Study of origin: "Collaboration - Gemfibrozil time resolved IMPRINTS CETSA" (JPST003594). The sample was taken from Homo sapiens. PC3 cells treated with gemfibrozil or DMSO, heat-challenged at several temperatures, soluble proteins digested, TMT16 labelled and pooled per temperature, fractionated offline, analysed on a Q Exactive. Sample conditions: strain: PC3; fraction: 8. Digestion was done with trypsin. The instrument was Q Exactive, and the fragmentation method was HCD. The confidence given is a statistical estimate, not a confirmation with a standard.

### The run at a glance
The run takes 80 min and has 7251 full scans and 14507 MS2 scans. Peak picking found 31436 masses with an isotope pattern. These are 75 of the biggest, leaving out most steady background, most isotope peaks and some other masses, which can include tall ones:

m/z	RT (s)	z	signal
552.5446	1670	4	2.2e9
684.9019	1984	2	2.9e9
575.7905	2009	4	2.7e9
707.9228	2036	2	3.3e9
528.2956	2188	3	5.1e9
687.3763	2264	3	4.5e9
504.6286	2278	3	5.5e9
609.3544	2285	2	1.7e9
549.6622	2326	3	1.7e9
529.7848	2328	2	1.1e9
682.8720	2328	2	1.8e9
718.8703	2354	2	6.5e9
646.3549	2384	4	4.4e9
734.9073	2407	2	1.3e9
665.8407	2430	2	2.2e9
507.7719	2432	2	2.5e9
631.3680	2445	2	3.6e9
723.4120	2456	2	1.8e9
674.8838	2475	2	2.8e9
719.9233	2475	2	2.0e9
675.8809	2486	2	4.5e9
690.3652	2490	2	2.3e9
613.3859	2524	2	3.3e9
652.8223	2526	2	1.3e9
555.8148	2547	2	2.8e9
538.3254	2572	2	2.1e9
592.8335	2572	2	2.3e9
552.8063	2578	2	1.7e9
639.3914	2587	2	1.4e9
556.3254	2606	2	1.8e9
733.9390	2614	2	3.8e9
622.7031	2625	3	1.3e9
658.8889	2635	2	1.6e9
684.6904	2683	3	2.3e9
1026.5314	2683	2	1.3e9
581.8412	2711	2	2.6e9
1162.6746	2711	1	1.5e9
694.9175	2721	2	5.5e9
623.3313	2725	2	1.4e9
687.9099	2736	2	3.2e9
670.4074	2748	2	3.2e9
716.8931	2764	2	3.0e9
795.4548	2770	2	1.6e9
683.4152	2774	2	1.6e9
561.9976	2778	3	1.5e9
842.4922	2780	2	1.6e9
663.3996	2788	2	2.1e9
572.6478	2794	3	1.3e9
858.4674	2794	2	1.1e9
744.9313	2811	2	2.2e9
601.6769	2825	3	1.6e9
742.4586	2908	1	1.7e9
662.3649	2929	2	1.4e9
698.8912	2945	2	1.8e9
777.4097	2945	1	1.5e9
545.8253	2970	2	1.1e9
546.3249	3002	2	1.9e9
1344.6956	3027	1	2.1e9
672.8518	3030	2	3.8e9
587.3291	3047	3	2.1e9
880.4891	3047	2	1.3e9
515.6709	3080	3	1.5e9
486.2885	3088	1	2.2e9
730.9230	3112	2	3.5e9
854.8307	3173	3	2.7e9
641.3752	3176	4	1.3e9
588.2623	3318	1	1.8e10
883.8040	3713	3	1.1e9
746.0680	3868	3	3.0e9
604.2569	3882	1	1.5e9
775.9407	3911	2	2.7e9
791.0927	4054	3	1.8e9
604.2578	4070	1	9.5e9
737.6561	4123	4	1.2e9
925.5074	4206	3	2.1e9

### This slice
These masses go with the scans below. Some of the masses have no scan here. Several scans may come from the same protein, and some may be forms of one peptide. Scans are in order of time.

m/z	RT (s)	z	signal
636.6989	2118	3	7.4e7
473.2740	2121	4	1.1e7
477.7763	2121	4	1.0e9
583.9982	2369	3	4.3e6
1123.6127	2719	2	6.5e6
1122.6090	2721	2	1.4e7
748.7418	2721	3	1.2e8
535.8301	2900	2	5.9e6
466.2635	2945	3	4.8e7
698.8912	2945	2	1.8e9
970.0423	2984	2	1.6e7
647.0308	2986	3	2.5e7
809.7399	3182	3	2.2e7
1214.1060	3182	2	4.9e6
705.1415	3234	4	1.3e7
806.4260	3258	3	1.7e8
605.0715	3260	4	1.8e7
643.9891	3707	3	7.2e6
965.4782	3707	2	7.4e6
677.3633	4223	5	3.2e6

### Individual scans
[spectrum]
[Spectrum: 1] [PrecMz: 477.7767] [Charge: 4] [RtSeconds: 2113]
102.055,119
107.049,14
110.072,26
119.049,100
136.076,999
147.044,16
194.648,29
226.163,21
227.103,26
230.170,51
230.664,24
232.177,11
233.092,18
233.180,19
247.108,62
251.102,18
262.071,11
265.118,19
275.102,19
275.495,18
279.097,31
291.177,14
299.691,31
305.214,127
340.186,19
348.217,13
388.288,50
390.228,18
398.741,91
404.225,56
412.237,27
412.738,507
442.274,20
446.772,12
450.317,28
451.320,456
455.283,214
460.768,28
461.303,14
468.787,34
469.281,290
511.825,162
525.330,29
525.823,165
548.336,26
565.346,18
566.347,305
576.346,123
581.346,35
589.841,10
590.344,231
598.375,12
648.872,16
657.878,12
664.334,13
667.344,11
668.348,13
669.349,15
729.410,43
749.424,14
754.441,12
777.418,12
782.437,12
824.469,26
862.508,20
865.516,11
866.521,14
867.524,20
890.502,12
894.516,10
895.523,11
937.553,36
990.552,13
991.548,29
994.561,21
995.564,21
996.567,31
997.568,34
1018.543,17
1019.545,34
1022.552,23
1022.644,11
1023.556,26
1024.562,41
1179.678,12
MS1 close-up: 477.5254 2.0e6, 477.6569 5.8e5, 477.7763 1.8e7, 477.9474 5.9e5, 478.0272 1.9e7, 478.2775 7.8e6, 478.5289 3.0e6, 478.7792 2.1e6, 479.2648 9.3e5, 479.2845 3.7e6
Peak assignments: 451.320 [y1], 226.163 [y1 2+], 566.347 [y2], 729.410 [y3], 442.274 [b1], 598.375 [b2], 299.691 [b2 2+], 348.217 [b3 2+], 824.469 [b4], 412.738 [b4 2+], 275.495 [b4 3+], 937.553 [b5], 469.281 [b5 2+], 525.823 [b6 2+], 1179.678 [b7], 590.344 [b7 2+], 548.336 [y2-H2O], 581.346 [b2-NH3], 291.177 [b2-NH3 2+], 404.225 [b4-NH3 2+], 460.768 [b5-NH3 2+], 227.103 [int PE], 251.102 [int YD-CO], 279.097 [int YD], 340.186 [int PEL], 102.055 [immonium E], 110.072 [immonium H], 136.076 [immonium Y], 305.214 [whole tag]
ID: (tmtpro)-HRPELIEYDK(tmtpro), confident, 99%
Source protein: Alpha-actinin-4 (ACTN4, O43707)

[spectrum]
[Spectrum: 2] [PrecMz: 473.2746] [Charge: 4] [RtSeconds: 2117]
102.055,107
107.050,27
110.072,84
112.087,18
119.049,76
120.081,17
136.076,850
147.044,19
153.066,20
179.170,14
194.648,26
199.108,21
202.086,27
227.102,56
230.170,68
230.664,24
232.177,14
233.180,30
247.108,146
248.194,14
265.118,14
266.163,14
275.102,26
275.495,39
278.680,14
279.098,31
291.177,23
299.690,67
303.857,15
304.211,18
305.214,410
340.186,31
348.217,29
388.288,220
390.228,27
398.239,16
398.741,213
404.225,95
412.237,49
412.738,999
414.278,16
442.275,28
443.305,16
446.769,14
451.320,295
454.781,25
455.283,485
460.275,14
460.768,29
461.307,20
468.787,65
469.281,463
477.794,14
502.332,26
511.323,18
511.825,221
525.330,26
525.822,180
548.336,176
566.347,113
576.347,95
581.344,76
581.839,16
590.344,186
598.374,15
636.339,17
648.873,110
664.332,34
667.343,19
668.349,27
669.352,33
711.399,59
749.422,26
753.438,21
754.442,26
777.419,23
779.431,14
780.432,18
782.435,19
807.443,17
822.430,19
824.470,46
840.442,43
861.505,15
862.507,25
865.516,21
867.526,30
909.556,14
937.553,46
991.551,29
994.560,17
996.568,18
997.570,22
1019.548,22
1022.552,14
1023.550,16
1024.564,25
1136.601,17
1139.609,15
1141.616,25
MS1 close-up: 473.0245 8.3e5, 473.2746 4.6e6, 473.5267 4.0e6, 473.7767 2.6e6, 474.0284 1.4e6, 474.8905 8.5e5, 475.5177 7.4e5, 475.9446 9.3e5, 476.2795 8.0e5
Relative to scan 1, this peptide measures about 18.01 Da lighter. Shared peaks include scan 1's b4, b4 2+, b4 3+, b5, b5 2+, b6 2+, b7 2+ and y1. Moved by the same mass: scan 1's y2 to 548.336, y3 to 711.399.
Peak assignments: 451.320 [y1], 548.336 [y2], 711.399 [y3], 840.442 [y4], 442.275 [b1], 598.374 [b2], 299.690 [b2 2+], 348.217 [b3 2+], 824.470 [b4], 412.738 [b4 2+], 275.495 [b4 3+], 937.553 [b5], 469.281 [b5 2+], 525.822 [b6 2+], 590.344 [b7 2+], 822.430 [y4-H2O], 581.344 [b2-NH3], 291.177 [b2-NH3 2+], 807.443 [b4-NH3], 404.225 [b4-NH3 2+], 460.275 [b5-H2O 2+], 460.768 [b5-NH3 2+], 414.278 [a1], 909.556 [a5], 199.108 [int PE-CO], 227.102 [int PE], 340.186 [int PEL], 102.055 [immonium E], 110.072 [immonium H], 112.087 [immonium R-NH3], 136.076 [immonium Y], 305.214 [whole tag]
ID: (tmtpro)-HRPELIEYD(-h2o)K(tmtpro), probable, 85%
Source protein: Alpha-actinin-4 (ACTN4, O43707)

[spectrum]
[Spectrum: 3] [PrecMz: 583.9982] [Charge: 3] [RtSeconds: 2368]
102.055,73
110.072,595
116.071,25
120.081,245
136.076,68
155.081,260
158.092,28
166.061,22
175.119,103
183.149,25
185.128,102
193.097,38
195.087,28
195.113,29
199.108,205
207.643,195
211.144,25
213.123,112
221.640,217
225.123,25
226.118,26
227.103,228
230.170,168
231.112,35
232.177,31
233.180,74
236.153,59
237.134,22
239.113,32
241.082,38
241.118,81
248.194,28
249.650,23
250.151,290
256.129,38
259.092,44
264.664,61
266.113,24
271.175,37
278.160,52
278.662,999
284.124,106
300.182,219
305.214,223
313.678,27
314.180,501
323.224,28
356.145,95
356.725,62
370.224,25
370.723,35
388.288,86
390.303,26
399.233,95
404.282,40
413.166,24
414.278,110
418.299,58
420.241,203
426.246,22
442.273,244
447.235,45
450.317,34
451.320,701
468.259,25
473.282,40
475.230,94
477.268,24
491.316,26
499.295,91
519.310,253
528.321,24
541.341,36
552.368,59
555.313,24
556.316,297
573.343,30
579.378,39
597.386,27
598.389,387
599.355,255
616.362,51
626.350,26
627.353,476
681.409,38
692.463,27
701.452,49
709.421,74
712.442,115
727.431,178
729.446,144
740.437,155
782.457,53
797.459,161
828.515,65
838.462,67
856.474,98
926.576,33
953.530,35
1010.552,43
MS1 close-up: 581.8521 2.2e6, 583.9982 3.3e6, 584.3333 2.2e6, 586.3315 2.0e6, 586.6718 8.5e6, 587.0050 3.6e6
Peak assignments: 451.320 [y1], 598.389 [y2], 727.431 [y3], 856.474 [y4], 953.530 [y5], 477.268 [y5 2+], 1010.552 [y6], 626.350 [y9 2+], 442.273 [b1], 221.640 [b1 2+], 499.295 [b2], 250.151 [b2 2+], 556.316 [b3], 278.662 [b3 2+], 627.353 [b4], 314.180 [b4 2+], 740.437 [b5], 370.723 [b5 2+], 797.459 [b6], 399.233 [b6 2+], 709.421 [y3-H2O], 838.462 [y4-H2O], 468.259 [y5-H2O 2+], 414.278 [a1], 528.321 [a3], 599.355 [a4], 712.442 [a5], 155.081 [int GP], 185.128 [int AL], 199.108 [int PE-CO], 227.103 [int PE], 241.082 [int EE-H2O], 259.092 [int EE], 266.113 [int GPE-H2O], 284.124 [int GPE], 356.145 [int PEE], 413.166 [int GPEE], 102.055 [immonium E], 110.072 [immonium H], 120.081 [immonium F], 305.214 [whole tag]
ID: (tmtpro)-HGGALGPEEFK(tmtpro), confident, 99%
Source protein: Alpha-actinin-4 (ACTN4, O43707)

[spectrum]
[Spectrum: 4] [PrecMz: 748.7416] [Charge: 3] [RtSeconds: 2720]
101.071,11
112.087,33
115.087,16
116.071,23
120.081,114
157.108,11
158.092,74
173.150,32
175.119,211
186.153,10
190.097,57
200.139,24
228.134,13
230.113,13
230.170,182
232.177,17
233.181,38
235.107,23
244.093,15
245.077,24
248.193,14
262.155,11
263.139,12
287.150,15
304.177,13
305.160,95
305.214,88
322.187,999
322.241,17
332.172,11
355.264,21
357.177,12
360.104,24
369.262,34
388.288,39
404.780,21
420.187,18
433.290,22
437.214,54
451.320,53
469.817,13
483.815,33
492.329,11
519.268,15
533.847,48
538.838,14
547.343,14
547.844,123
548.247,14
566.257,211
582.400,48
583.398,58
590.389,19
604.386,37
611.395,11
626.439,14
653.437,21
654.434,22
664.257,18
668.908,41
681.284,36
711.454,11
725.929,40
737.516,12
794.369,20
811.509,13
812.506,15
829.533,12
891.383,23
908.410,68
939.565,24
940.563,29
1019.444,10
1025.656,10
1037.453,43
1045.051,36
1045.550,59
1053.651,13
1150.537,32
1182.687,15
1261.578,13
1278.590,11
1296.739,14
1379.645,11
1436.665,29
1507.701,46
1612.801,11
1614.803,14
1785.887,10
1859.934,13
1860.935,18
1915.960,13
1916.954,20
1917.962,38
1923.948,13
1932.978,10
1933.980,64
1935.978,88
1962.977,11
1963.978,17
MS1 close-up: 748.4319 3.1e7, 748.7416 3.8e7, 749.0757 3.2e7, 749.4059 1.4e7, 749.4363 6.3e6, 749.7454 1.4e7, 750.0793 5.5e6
Peak assignments: 175.119 [y1], 322.187 [y2], 437.214 [y3], 566.257 [y4], 681.284 [y5], 794.369 [y6], 908.410 [y7], 1037.453 [y8], 1150.537 [y9], 1278.590 [y10], 1379.645 [y11], 1436.665 [y12], 1507.701 [y13], 737.516 [b1], 369.262 [b1 2+], 404.780 [b2 2+], 433.290 [b3 2+], 483.815 [b4 2+], 547.844 [b5 2+], 604.386 [b6 2+], 668.908 [b7 2+], 725.929 [b8 2+], 157.108 [y1-H2O], 158.092 [y1-NH3], 304.177 [y2-H2O], 305.160 [y2-NH3], 420.187 [y3-NH3], 548.247 [y4-H2O], 664.257 [y5-NH3], 891.383 [y7-NH3], 1019.444 [y8-H2O], 1261.578 [y10-NH3], 538.838 [b5-H2O 2+], 200.139 [int NI-CO], 228.134 [int NI], 230.113 [int TQ], 244.093 [int EN], 245.077 [int DE], 357.177 [int IEN], 360.104 [int DED], 101.071 [immonium Q], 112.087 [immonium R-NH3], 120.081 [immonium F], 305.214 [whole tag]
ID: (tmtpro)-K(tmtpro)AGTQIENIDEDFR, confident, 99%
Source protein: Alpha-actinin-4 (ACTN4, O43707)

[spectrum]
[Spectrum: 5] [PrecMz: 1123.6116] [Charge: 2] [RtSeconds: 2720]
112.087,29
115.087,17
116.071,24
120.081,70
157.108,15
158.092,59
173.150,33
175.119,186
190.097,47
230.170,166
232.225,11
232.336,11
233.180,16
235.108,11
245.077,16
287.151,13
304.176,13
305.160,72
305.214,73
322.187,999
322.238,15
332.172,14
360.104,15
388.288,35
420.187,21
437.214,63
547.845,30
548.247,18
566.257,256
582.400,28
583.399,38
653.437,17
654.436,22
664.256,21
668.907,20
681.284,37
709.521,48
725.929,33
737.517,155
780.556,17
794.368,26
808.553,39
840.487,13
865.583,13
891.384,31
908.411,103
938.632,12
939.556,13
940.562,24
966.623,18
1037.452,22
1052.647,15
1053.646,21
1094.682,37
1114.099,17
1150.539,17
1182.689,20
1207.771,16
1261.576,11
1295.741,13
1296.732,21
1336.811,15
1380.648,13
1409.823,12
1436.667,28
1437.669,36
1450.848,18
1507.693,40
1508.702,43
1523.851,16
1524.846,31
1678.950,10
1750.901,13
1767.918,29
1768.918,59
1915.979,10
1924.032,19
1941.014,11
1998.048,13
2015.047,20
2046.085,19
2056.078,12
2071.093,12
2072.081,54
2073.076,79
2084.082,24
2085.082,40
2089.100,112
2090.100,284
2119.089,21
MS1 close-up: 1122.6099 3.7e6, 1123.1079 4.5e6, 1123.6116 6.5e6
Peak assignments: 175.119 [y1], 322.187 [y2], 437.214 [y3], 566.257 [y4], 681.284 [y5], 794.368 [y6], 908.411 [y7], 1037.452 [y8], 1150.539 [y9], 1436.667 [y12], 1507.693 [y13], 737.517 [b1], 808.553 [b2], 865.583 [b3], 966.623 [b4], 1094.682 [b5], 1207.771 [b6], 1336.811 [b7], 668.907 [b7 2+], 1450.848 [b8], 725.929 [b8 2+], 1678.950 [b10], 157.108 [y1-H2O], 158.092 [y1-NH3], 304.176 [y2-H2O], 305.160 [y2-NH3], 420.187 [y3-NH3], 548.247 [y4-H2O], 664.256 [y5-NH3], 891.384 [y7-NH3], 1261.576 [y10-NH3], 709.521 [a1], 780.556 [a2], 938.632 [a4], 1114.099 [precursor-NH3 2+], 245.077 [int DE], 360.104 [int DED], 112.087 [immonium R-NH3], 120.081 [immonium F], 305.214 [whole tag], 1437.669 [y12 isotope], 1508.702 [y13 isotope]
ID: (tmtpro)-K(tmtpro)AGTQIENIDEDFR via the M+2 peak, confident, 99%
Source protein: Alpha-actinin-4 (ACTN4, O43707)

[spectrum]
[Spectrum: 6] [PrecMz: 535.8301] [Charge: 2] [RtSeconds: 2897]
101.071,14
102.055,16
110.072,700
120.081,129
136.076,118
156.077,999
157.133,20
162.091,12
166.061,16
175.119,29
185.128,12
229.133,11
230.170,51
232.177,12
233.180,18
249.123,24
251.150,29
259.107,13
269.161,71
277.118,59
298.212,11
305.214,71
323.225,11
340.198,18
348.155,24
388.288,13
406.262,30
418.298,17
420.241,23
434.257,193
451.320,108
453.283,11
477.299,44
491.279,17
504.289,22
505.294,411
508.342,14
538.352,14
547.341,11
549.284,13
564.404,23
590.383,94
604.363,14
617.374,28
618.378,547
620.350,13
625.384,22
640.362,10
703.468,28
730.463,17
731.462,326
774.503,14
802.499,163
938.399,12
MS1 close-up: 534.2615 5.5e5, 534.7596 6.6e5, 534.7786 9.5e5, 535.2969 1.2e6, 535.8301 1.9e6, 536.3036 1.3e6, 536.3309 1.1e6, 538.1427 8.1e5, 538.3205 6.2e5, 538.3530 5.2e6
Peak assignments: 156.077 [y1], 269.161 [y2], 340.198 [y3], 453.283 [y4], 434.257 [b1], 505.294 [b2], 618.378 [b3], 731.462 [b4], 802.499 [b5], 251.150 [y2-H2O], 406.262 [a1], 477.299 [a2], 590.383 [a3], 703.468 [a4], 774.503 [a5], 157.133 [int AI-CO], 185.128 [int AI], 298.212 [int AIL], 102.055 [immonium E], 110.072 [immonium H], 305.214 [whole tag]
ID: (tmtpro)-EAILAIH, confident, 98%
Source protein: Alpha-actinin-4 (ACTN4, O43707)

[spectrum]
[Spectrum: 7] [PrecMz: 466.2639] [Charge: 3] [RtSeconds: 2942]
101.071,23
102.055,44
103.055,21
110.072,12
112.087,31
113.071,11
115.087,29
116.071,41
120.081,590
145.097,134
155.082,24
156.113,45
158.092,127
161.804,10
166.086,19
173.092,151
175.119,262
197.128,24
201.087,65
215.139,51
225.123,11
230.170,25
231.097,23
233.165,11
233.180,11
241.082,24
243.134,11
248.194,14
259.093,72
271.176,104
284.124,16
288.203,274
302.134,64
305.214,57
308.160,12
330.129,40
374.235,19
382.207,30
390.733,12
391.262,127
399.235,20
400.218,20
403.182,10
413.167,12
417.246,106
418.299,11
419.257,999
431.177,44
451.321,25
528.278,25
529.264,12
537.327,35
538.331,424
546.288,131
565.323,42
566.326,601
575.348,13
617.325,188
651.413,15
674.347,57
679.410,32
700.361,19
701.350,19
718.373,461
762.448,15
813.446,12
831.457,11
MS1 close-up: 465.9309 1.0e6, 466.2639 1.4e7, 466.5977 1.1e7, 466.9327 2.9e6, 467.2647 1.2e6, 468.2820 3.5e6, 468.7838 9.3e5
Peak assignments: 175.119 [y1], 288.203 [y2], 417.246 [y3], 546.288 [y4], 617.325 [y5], 718.373 [y6], 831.457 [y7], 419.257 [b1], 566.326 [b2], 679.410 [b3], 158.092 [y1-NH3], 271.176 [y2-NH3], 399.235 [y3-H2O], 400.218 [y3-NH3], 528.278 [y4-H2O], 529.264 [y4-NH3], 700.361 [y6-H2O], 701.350 [y6-NH3], 813.446 [y7-H2O], 762.448 [b4-H2O], 391.262 [a1], 538.331 [a2], 651.413 [a3], 145.097 [int TA-CO], 155.082 [int TA-H2O], 173.092 [int TA], 197.128 [int IT-H2O], 201.087 [int AE], 215.139 [int IT], 225.123 [int EL-H2O], 231.097 [int EE-CO], 241.082 [int EE-H2O], 243.134 [int EL], 259.093 [int EE], 284.124 [int TAE-H2O], 302.134 [int TAE], 330.129 [int AEE], 431.177 [int TAEE], 102.055 [immonium E], 112.087 [immonium R-NH3], 120.081 [immonium F], 305.214 [whole tag]
ID: (tmtpro)-NFITAEELR, confident, 99%
Source protein: Alpha-actinin-4 (ACTN4, O43707)

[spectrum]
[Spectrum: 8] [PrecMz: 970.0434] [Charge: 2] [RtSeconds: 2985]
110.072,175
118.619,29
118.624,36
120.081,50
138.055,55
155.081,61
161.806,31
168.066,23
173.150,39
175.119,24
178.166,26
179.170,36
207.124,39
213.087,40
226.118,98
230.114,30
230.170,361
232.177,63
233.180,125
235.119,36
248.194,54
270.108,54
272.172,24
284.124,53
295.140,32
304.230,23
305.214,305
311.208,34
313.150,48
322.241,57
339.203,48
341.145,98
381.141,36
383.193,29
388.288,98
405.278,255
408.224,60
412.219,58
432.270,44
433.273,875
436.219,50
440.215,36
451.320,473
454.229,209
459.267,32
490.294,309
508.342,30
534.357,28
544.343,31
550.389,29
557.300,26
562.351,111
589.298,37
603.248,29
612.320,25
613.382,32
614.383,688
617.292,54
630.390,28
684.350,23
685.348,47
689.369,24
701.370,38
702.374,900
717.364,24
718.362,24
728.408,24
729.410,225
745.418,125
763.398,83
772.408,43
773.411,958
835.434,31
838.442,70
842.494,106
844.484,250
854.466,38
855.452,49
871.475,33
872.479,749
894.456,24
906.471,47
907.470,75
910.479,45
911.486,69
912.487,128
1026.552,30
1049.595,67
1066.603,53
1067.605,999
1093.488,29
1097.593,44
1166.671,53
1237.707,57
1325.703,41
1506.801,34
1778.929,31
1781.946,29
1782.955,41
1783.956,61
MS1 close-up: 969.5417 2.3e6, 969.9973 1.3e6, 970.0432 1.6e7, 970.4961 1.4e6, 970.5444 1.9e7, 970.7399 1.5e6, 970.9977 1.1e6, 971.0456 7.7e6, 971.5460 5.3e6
Peak assignments: 451.320 [y1], 614.383 [y2], 729.410 [y3], 842.494 [y4], 1067.605 [y7], 1166.671 [y8], 1237.707 [y9], 1506.801 [y12], 433.273 [b1], 490.294 [b2], 702.374 [b4], 773.411 [b5], 872.479 [b6], 1026.552 [b8], 1097.593 [b9], 1325.703 [b11], 1049.595 [y7-H2O], 685.348 [b4-NH3], 854.466 [b6-H2O], 855.452 [b6-NH3], 405.278 [a1], 745.418 [a5], 844.484 [a6], 155.081 [int GP], 213.087 [int PD], 226.118 [int PGA], 270.108 [int GPD], 284.124 [int PDA], 339.203 [int PGAL], 341.145 [int GPDA], 383.193 [int PDAV], 454.229 [int PGALD], 617.292 [int PGALDY], 305.214 [whole tag]
ID: (tmtpro)-QGPDAVPGALDYK(tmtpro), confident, 99%
Source protein: Alpha-actinin-4 (ACTN4, O43707)

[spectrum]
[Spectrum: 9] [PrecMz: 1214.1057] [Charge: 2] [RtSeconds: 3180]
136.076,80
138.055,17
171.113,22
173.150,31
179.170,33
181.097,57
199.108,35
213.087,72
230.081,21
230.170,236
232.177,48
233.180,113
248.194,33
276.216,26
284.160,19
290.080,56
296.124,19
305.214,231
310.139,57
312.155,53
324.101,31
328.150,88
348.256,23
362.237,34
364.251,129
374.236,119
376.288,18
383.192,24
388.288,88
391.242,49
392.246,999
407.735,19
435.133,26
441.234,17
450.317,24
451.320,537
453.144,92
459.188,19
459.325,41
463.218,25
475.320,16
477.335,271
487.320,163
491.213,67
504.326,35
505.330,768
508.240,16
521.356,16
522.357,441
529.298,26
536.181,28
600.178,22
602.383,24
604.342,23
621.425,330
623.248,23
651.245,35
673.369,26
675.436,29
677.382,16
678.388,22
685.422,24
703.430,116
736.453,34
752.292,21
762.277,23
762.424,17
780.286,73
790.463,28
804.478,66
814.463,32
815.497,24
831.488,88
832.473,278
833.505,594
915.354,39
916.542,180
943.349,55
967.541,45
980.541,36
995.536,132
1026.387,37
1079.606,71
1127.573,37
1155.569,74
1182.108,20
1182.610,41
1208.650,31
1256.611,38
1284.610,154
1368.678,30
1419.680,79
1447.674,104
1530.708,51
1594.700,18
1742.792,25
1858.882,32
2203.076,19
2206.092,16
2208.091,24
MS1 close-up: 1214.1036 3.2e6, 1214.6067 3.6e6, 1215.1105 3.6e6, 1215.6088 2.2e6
Peak assignments: 451.320 [y1], 522.357 [y2], 621.425 [y3], 736.453 [y4], 833.505 [y5], 980.541 [y6], 392.246 [b1], 505.330 [b2], 602.383 [b3], 703.430 [b4], 832.473 [b5], 995.536 [b6], 1155.569 [b7], 1284.610 [b8], 1447.674 [b9], 1594.700 [b10], 815.497 [y5-H2O], 916.542 [y6-CH4SO], 1079.606 [y7-CH4SO], 1208.650 [y8-CH4SO], 1368.678 [y9-CH4SO], 1858.882 [y13-CH4SO], 487.320 [b2-H2O], 685.422 [b4-H2O], 814.463 [b5-H2O], 1530.708 [b10-CH4SO], 1742.792 [b12-CH4SO], 364.251 [a1], 477.335 [a2], 675.436 [a4], 804.478 [a5], 967.541 [a6], 1127.573 [a7], 1256.611 [a8], 1419.680 [a9], 1182.108 [precursor-CH4SO 2+], 171.113 [int VA], 181.097 [int PT-H2O], 199.108 [int PT], 213.087 [int PD], 290.080 [int C(cam)E], 310.139 [int PTE-H2O], 312.155 [int PDV], 324.101 [int YC(cam)], 328.150 [int PTE], 383.192 [int PDVA], 435.133 [int EYC(cam)-H2O], 441.234 [int LPTE], 453.144 [int EYC(cam)], 459.188 [int M(ox)PDV], 491.213 [int PTEY], 600.178 [int C(cam)EYM(ox)], 651.245 [int PTEYC(cam)], 780.286 [int PTEYC(cam)E], 136.076 [immonium Y], 305.214 [whole tag], 1182.610 [precursor-CH4SO 2+ isotope]
ID: (tmtpro)-SLPTEYC(cam)EYM(ox)PDVAK(tmtpro), confident, 99%
Source protein: Density-regulated protein (DENR, O43583)

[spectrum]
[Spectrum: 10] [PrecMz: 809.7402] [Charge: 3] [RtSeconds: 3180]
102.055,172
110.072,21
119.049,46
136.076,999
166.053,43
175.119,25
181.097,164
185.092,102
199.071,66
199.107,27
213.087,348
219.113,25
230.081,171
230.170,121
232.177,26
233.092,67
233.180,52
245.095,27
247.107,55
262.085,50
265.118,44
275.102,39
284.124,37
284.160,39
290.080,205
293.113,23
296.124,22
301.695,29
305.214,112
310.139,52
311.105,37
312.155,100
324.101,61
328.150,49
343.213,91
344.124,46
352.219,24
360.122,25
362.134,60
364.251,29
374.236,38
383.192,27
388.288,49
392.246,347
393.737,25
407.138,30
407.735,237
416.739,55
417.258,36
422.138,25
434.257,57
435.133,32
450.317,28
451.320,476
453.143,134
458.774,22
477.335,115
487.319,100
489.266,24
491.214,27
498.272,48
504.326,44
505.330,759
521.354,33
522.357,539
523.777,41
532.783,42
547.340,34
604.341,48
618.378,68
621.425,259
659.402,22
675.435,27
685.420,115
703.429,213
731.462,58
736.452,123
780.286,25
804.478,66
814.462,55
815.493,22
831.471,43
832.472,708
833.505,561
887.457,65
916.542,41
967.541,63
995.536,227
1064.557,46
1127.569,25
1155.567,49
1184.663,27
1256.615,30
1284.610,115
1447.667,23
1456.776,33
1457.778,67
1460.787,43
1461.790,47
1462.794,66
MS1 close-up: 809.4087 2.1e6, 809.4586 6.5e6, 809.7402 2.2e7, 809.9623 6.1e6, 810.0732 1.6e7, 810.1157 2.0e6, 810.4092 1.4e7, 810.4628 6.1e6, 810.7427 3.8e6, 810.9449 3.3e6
Same neutral mass as scan 9, at another charge and at about the same time. Recurring here: scan 9's b7, b8, b9, y1, y2, y3, y4 and y5.
Peak assignments: 451.320 [y1], 522.357 [y2], 621.425 [y3], 736.452 [y4], 833.505 [y5], 417.258 [y5 2+], 392.246 [b1], 505.330 [b2], 703.429 [b4], 832.472 [b5], 995.536 [b6], 1155.567 [b7], 1284.610 [b8], 1447.667 [b9], 815.493 [y5-H2O], 916.542 [y6-CH4SO], 487.319 [b2-H2O], 685.420 [b4-H2O], 814.462 [b5-H2O], 364.251 [a1], 477.335 [a2], 675.435 [a4], 804.478 [a5], 967.541 [a6], 1127.569 [a7], 1256.615 [a8], 181.097 [int PT-H2O], 185.092 [int PD-CO], 199.107 [int PT], 213.087 [int PD], 245.095 [int M(ox)P], 262.085 [int C(cam)E-CO], 265.118 [int EY-CO], 275.102 [int EY-H2O], 290.080 [int C(cam)E], 293.113 [int EY], 310.139 [int PTE-H2O], 311.105 [int YM(ox)], 312.155 [int PDV], 324.101 [int YC(cam)], 328.150 [int PTE], 360.122 [int M(ox)PD], 383.192 [int PDVA], 435.133 [int EYC(cam)-H2O], 453.143 [int EYC(cam)], 491.214 [int PTEY], 780.286 [int PTEYC(cam)E], 102.055 [immonium E], 136.076 [immonium Y], 305.214 [whole tag]
ID: (tmtpro)-SLPTEYC(cam)EYM(ox)PDVAK(tmtpro), confident, 99%
Source protein: Density-regulated protein (DENR, O43583)

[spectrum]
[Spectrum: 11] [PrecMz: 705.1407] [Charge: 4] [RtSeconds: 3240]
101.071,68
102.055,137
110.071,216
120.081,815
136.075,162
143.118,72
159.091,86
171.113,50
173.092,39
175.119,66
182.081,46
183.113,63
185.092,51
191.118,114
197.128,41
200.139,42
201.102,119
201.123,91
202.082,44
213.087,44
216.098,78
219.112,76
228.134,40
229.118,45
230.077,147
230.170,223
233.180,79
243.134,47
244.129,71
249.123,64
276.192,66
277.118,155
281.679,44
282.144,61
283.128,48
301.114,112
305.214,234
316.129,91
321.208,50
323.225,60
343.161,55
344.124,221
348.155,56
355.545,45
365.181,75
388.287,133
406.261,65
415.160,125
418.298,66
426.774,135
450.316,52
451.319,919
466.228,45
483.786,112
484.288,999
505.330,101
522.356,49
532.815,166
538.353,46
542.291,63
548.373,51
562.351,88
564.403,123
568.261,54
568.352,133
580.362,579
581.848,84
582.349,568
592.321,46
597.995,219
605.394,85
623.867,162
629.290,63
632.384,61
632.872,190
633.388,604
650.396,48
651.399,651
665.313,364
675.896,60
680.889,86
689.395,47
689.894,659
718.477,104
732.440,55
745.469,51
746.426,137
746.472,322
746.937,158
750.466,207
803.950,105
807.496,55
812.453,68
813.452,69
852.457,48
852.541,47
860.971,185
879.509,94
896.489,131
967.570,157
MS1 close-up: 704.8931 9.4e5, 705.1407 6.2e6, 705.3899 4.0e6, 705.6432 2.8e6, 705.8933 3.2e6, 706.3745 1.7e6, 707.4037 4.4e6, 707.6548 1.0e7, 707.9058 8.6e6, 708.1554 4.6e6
Peak assignments: 451.319 [y1], 580.362 [y2], 651.399 [y3], 750.466 [y4], 879.509 [y5], 852.541 [b2], 426.774 [b2 2+], 967.570 [b3], 484.288 [b3 2+], 532.815 [b4 2+], 582.349 [b5 2+], 632.872 [b6 2+], 689.894 [b7 2+], 803.950 [b9 2+], 860.971 [b10 2+], 896.489 [b11 2+], 562.351 [y2-H2O], 281.679 [y2-H2O 2+], 633.388 [y3-H2O], 623.867 [b6-H2O 2+], 680.889 [b7-H2O 2+], 852.457 [b10-NH3 2+], 143.118 [int VA-CO], 171.113 [int VA], 183.113 [int VT-H2O], 185.092 [int DP-CO], 191.118 [int AF-CO], 197.128 [int PV], 200.139 [int NL-CO], 201.123 [int VT], 202.082 [int N(deam)N-CO], 213.087 [int DP], 216.098 [int TN], 219.112 [int AF], 228.134 [int NL], 229.118 [int LN(deam)], 230.077 [int N(deam)N], 249.123 [int FE-CO], 277.118 [int FE], 301.114 [int N(deam)NA], 343.161 [int NLN(deam)], 348.155 [int AFE], 102.055 [immonium E], 120.081 [immonium F], 305.214 [whole tag]
ID: (tmtpro)-K(tmtpro)DDPVTNLN(deam)NAFEVAEK(tmtpro), likely, 80% or (tmtpro)-K(tmtpro)DDPVTNLNN(deam)AFEVAEK(tmtpro), unlikely, 10%
The peaks do not settle the modification site.
Source protein: Alpha-actinin-4 (ACTN4, O43707)

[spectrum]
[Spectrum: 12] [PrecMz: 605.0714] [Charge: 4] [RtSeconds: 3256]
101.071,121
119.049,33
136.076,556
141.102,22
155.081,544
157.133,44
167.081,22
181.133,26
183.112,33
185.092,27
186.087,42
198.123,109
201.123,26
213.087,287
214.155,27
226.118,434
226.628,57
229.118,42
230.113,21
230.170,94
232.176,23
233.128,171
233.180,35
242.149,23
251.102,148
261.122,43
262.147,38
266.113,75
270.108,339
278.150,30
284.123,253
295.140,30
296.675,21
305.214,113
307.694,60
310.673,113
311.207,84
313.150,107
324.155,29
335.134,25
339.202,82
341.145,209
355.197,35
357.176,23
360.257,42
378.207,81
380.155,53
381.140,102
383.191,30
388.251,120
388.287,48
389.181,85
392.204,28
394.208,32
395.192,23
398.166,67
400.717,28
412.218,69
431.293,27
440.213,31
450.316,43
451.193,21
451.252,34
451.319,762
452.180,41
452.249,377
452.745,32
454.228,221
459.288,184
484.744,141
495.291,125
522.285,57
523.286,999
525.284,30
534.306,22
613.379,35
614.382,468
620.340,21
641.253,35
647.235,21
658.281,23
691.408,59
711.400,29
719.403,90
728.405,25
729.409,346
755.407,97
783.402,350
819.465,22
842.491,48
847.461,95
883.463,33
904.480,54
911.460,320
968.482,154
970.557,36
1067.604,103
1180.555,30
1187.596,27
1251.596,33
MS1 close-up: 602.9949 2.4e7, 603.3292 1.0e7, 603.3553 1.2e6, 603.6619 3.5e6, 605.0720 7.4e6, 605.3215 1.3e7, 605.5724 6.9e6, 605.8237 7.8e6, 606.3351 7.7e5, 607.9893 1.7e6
Relative to scan 8, this peptide measures about 478.18 Da heavier. The peaks in common include scan 8's y1, y2, y3, y4 and y7. Shifted by that mass: that scan's b1 to 911.460 (b5 here), b2 to 968.482 (b6 here), b4 to 1180.555 (b8 here), b5 to 1251.596 (b9 here).
Peak assignments: 451.319 [y1], 614.382 [y2], 307.694 [y2 2+], 729.409 [y3], 842.491 [y4], 970.557 [y6], 1067.604 [y7], 534.306 [y7 2+], 452.249 [b1], 523.286 [b2], 620.340 [b3], 783.402 [b4], 911.460 [b5], 968.482 [b6], 1180.555 [b8], 1251.596 [b9], 711.400 [y3-H2O], 459.288 [b2-CH4SO], 719.403 [b4-CH4SO], 847.461 [b5-CH4SO], 904.480 [b6-CH4SO], 1187.596 [b9-CH4SO], 495.291 [a2], 755.407 [a4], 883.463 [a5], 155.081 [int GP], 185.092 [int PD-CO], 186.087 [int QG], 201.123 [int LD-CO], 213.087 [int PD], 226.118 [int PGA], 229.118 [int LD], 233.128 [int PY-CO], 242.149 [int GAL], 261.122 [int PY], 270.108 [int GPD], 284.123 [int PDA], 339.202 [int PGAL], 341.145 [int GPDA], 357.176 [int GALD], 383.191 [int PDAV], 389.181 [int PYQ], 398.166 [int QGPD], 454.228 [int PGALD], 658.281 [int PYQGPD], 101.071 [immonium Q], 136.076 [immonium Y], 305.214 [whole tag]
ID: (tmtpro)-M(ox)APYQGPDAVPGALDYK(tmtpro), confident, 99%
Source protein: Alpha-actinin-4 (ACTN4, O43707)

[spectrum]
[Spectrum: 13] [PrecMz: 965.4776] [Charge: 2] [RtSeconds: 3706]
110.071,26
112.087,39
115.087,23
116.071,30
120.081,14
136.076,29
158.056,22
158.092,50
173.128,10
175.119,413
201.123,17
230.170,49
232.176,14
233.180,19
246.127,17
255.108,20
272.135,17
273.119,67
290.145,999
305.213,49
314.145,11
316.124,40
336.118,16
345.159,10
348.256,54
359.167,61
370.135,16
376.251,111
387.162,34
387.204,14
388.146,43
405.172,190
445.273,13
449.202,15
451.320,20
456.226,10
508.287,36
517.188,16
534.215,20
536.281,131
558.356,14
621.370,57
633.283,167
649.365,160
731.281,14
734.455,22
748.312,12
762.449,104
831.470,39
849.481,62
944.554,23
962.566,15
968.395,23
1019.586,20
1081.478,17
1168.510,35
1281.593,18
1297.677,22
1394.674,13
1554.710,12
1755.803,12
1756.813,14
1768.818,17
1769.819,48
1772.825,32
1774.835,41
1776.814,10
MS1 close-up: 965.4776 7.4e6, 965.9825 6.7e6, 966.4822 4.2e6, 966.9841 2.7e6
Peak assignments: 175.119 [y1], 290.145 [y2], 405.172 [y3], 534.215 [y4], 633.283 [y5], 748.312 [y6], 968.395 [y8], 1081.478 [y9], 1168.510 [y10], 1281.593 [y11], 1394.674 [y12], 1554.710 [y13], 376.251 [b1], 536.281 [b2], 649.365 [b3], 762.449 [b4], 849.481 [b5], 962.566 [b6], 1019.586 [b7], 1297.677 [b9], 158.092 [y1-NH3], 272.135 [y2-H2O], 273.119 [y2-NH3], 387.162 [y3-H2O], 388.146 [y3-NH3], 517.188 [y4-NH3], 731.281 [y6-NH3], 831.470 [b5-H2O], 944.554 [b6-H2O], 348.256 [a1], 508.287 [a2], 621.370 [a3], 734.455 [a4], 173.128 [int IS-CO], 201.123 [int IS], 336.118 [int GYD], 387.204 [int C(cam)LI], 449.202 [int LGYD], 112.087 [immonium R-NH3], 136.076 [immonium Y], 305.213 [whole tag]
ID: (tmtpro)-AC(cam)LISLGYDVEN(deam)DR, confident, 99%
Source protein: Alpha-actinin-4 (ACTN4, O43707)

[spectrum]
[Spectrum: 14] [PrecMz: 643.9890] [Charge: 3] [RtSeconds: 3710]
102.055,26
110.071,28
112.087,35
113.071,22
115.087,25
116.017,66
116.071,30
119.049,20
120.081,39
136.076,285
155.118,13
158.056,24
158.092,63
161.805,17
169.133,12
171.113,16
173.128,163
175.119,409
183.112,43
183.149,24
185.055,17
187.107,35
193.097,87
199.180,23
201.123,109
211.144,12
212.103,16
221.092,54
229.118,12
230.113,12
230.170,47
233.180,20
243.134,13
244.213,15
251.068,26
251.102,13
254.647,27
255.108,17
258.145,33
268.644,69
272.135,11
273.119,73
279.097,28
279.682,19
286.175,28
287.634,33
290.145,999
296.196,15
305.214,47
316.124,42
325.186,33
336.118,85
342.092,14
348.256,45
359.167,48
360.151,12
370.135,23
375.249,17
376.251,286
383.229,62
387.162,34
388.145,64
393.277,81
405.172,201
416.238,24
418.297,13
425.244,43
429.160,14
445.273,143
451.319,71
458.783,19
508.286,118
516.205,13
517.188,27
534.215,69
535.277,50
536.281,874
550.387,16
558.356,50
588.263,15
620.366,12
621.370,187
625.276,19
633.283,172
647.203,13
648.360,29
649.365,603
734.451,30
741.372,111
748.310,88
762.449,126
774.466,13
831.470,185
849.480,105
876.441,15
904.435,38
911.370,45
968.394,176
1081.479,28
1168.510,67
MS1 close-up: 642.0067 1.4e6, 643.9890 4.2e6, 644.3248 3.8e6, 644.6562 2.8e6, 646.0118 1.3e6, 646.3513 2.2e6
Same neutral mass as scan 13, in a different charge state and at about the same time. Recurring here: scan 13's y2, y3, y4, y5, y6, y8, y9 and y10.
Peak assignments: 175.119 [y1], 290.145 [y2], 405.172 [y3], 534.215 [y4], 633.283 [y5], 748.310 [y6], 911.370 [y7], 968.394 [y8], 1081.479 [y9], 1168.510 [y10], 376.251 [b1], 536.281 [b2], 649.365 [b3], 762.449 [b4], 849.480 [b5], 158.092 [y1-NH3], 272.135 [y2-H2O], 273.119 [y2-NH3], 387.162 [y3-H2O], 388.145 [y3-NH3], 516.205 [y4-H2O], 517.188 [y4-NH3], 831.470 [b5-H2O], 348.256 [a1], 508.286 [a2], 621.370 [a3], 734.451 [a4], 171.113 [int LG], 173.128 [int IS-CO], 183.112 [int IS-H2O], 193.097 [int GY-CO], 201.123 [int IS], 221.092 [int GY], 229.118 [int VE], 251.102 [int YD-CO], 258.145 [int SLG], 279.097 [int YD], 336.118 [int GYD], 102.055 [immonium E], 112.087 [immonium R-NH3], 136.076 [immonium Y], 305.214 [whole tag]
ID: (tmtpro)-AC(cam)LISLGYDVEN(deam)DR, confident, 99%
Source protein: Alpha-actinin-4 (ACTN4, O43707)

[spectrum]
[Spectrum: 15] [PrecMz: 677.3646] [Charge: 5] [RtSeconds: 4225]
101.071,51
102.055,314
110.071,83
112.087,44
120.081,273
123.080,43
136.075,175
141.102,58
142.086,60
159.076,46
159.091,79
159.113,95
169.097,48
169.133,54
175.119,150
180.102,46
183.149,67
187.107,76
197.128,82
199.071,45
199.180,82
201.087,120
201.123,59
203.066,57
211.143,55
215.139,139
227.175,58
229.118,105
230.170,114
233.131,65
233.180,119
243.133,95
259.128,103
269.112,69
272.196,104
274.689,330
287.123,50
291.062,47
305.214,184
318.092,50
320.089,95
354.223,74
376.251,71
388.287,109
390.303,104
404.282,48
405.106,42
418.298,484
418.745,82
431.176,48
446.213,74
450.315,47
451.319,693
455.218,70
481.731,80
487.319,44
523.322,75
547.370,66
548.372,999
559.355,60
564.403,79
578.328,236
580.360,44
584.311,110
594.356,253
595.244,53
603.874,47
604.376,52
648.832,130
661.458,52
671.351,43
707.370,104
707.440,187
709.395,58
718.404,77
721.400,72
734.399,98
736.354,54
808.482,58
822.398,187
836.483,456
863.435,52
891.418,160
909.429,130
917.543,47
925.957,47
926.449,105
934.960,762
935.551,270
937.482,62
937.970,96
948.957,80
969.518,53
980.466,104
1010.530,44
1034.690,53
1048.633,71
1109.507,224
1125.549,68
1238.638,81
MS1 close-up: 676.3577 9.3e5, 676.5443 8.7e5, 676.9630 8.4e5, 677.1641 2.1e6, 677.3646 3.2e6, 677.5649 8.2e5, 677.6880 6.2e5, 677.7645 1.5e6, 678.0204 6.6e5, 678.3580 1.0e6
Peak assignments: 451.319 [y1], 548.372 [y2], 274.689 [y2 2+], 661.458 [y3], 418.298 [b1], 578.328 [b2], 707.370 [b3], 822.398 [b4], 909.429 [b5], 980.466 [b6], 1109.507 [b7], 891.418 [b5-H2O], 390.303 [a1], 318.092 [int DSD], 405.106 [int C(cam)ED], 431.176 [int LDSD], 102.055 [immonium E], 112.087 [immonium R-NH3], 305.214 [whole tag]
ID: (tmtpro)-IC(cam)EDSAEILDSDVLDRPLNIM(ox)IPK(tmtpro) via the M+2 peak, probable, 85%
Source protein: Transportin-1 (TNPO1, Q92973)

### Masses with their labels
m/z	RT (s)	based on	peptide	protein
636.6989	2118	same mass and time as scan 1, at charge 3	(tmtpro)-HRPELIEYDK(tmtpro)	ACTN4
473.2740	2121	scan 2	(tmtpro)-HRPELIEYD(-h2o)K(tmtpro)	ACTN4
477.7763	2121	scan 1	(tmtpro)-HRPELIEYDK(tmtpro)	ACTN4
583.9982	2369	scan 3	(tmtpro)-HGGALGPEEFK(tmtpro)	ACTN4
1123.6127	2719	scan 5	(tmtpro)-K(tmtpro)AGTQIENIDEDFR via the M+2 peak	ACTN4
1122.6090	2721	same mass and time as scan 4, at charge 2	(tmtpro)-K(tmtpro)AGTQIENIDEDFR	ACTN4
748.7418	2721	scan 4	(tmtpro)-K(tmtpro)AGTQIENIDEDFR	ACTN4
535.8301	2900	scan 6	(tmtpro)-EAILAIH	ACTN4
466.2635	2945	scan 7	(tmtpro)-NFITAEELR	ACTN4
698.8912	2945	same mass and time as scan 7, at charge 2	(tmtpro)-NFITAEELR	ACTN4
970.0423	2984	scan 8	(tmtpro)-QGPDAVPGALDYK(tmtpro)	ACTN4
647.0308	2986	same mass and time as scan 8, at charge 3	(tmtpro)-QGPDAVPGALDYK(tmtpro)	ACTN4
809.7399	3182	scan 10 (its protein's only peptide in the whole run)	(tmtpro)-SLPTEYC(cam)EYM(ox)PDVAK(tmtpro)	DENR (rests on one peptide)
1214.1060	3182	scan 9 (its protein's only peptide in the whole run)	(tmtpro)-SLPTEYC(cam)EYM(ox)PDVAK(tmtpro)	DENR (rests on one peptide)
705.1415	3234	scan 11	(tmtpro)-K(tmtpro)DDPVTNLN(deam)NAFEVAEK(tmtpro) (site uncertain)	ACTN4
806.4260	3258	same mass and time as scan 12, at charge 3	(tmtpro)-M(ox)APYQGPDAVPGALDYK(tmtpro)	ACTN4
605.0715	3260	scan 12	(tmtpro)-M(ox)APYQGPDAVPGALDYK(tmtpro)	ACTN4
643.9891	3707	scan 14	(tmtpro)-AC(cam)LISLGYDVEN(deam)DR	ACTN4
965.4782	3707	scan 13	(tmtpro)-AC(cam)LISLGYDVEN(deam)DR	ACTN4
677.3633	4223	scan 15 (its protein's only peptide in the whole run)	(tmtpro)-IC(cam)EDSAEILDSDVLDRPLNIM(ox)IPK(tmtpro) via the M+2 peak	TNPO1 (rests on one peptide)

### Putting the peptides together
- Scans 1, 2, 3, 4, 5, 6, 7, 8, 11, 12, 13 and 14: 9 peptides of Alpha-actinin-4 (ACTN4, O43707). These scans cover residues 66-79, 205-214, 217-233, 585-591, 781-805, 860-868 and 883-899 of its 911 residues.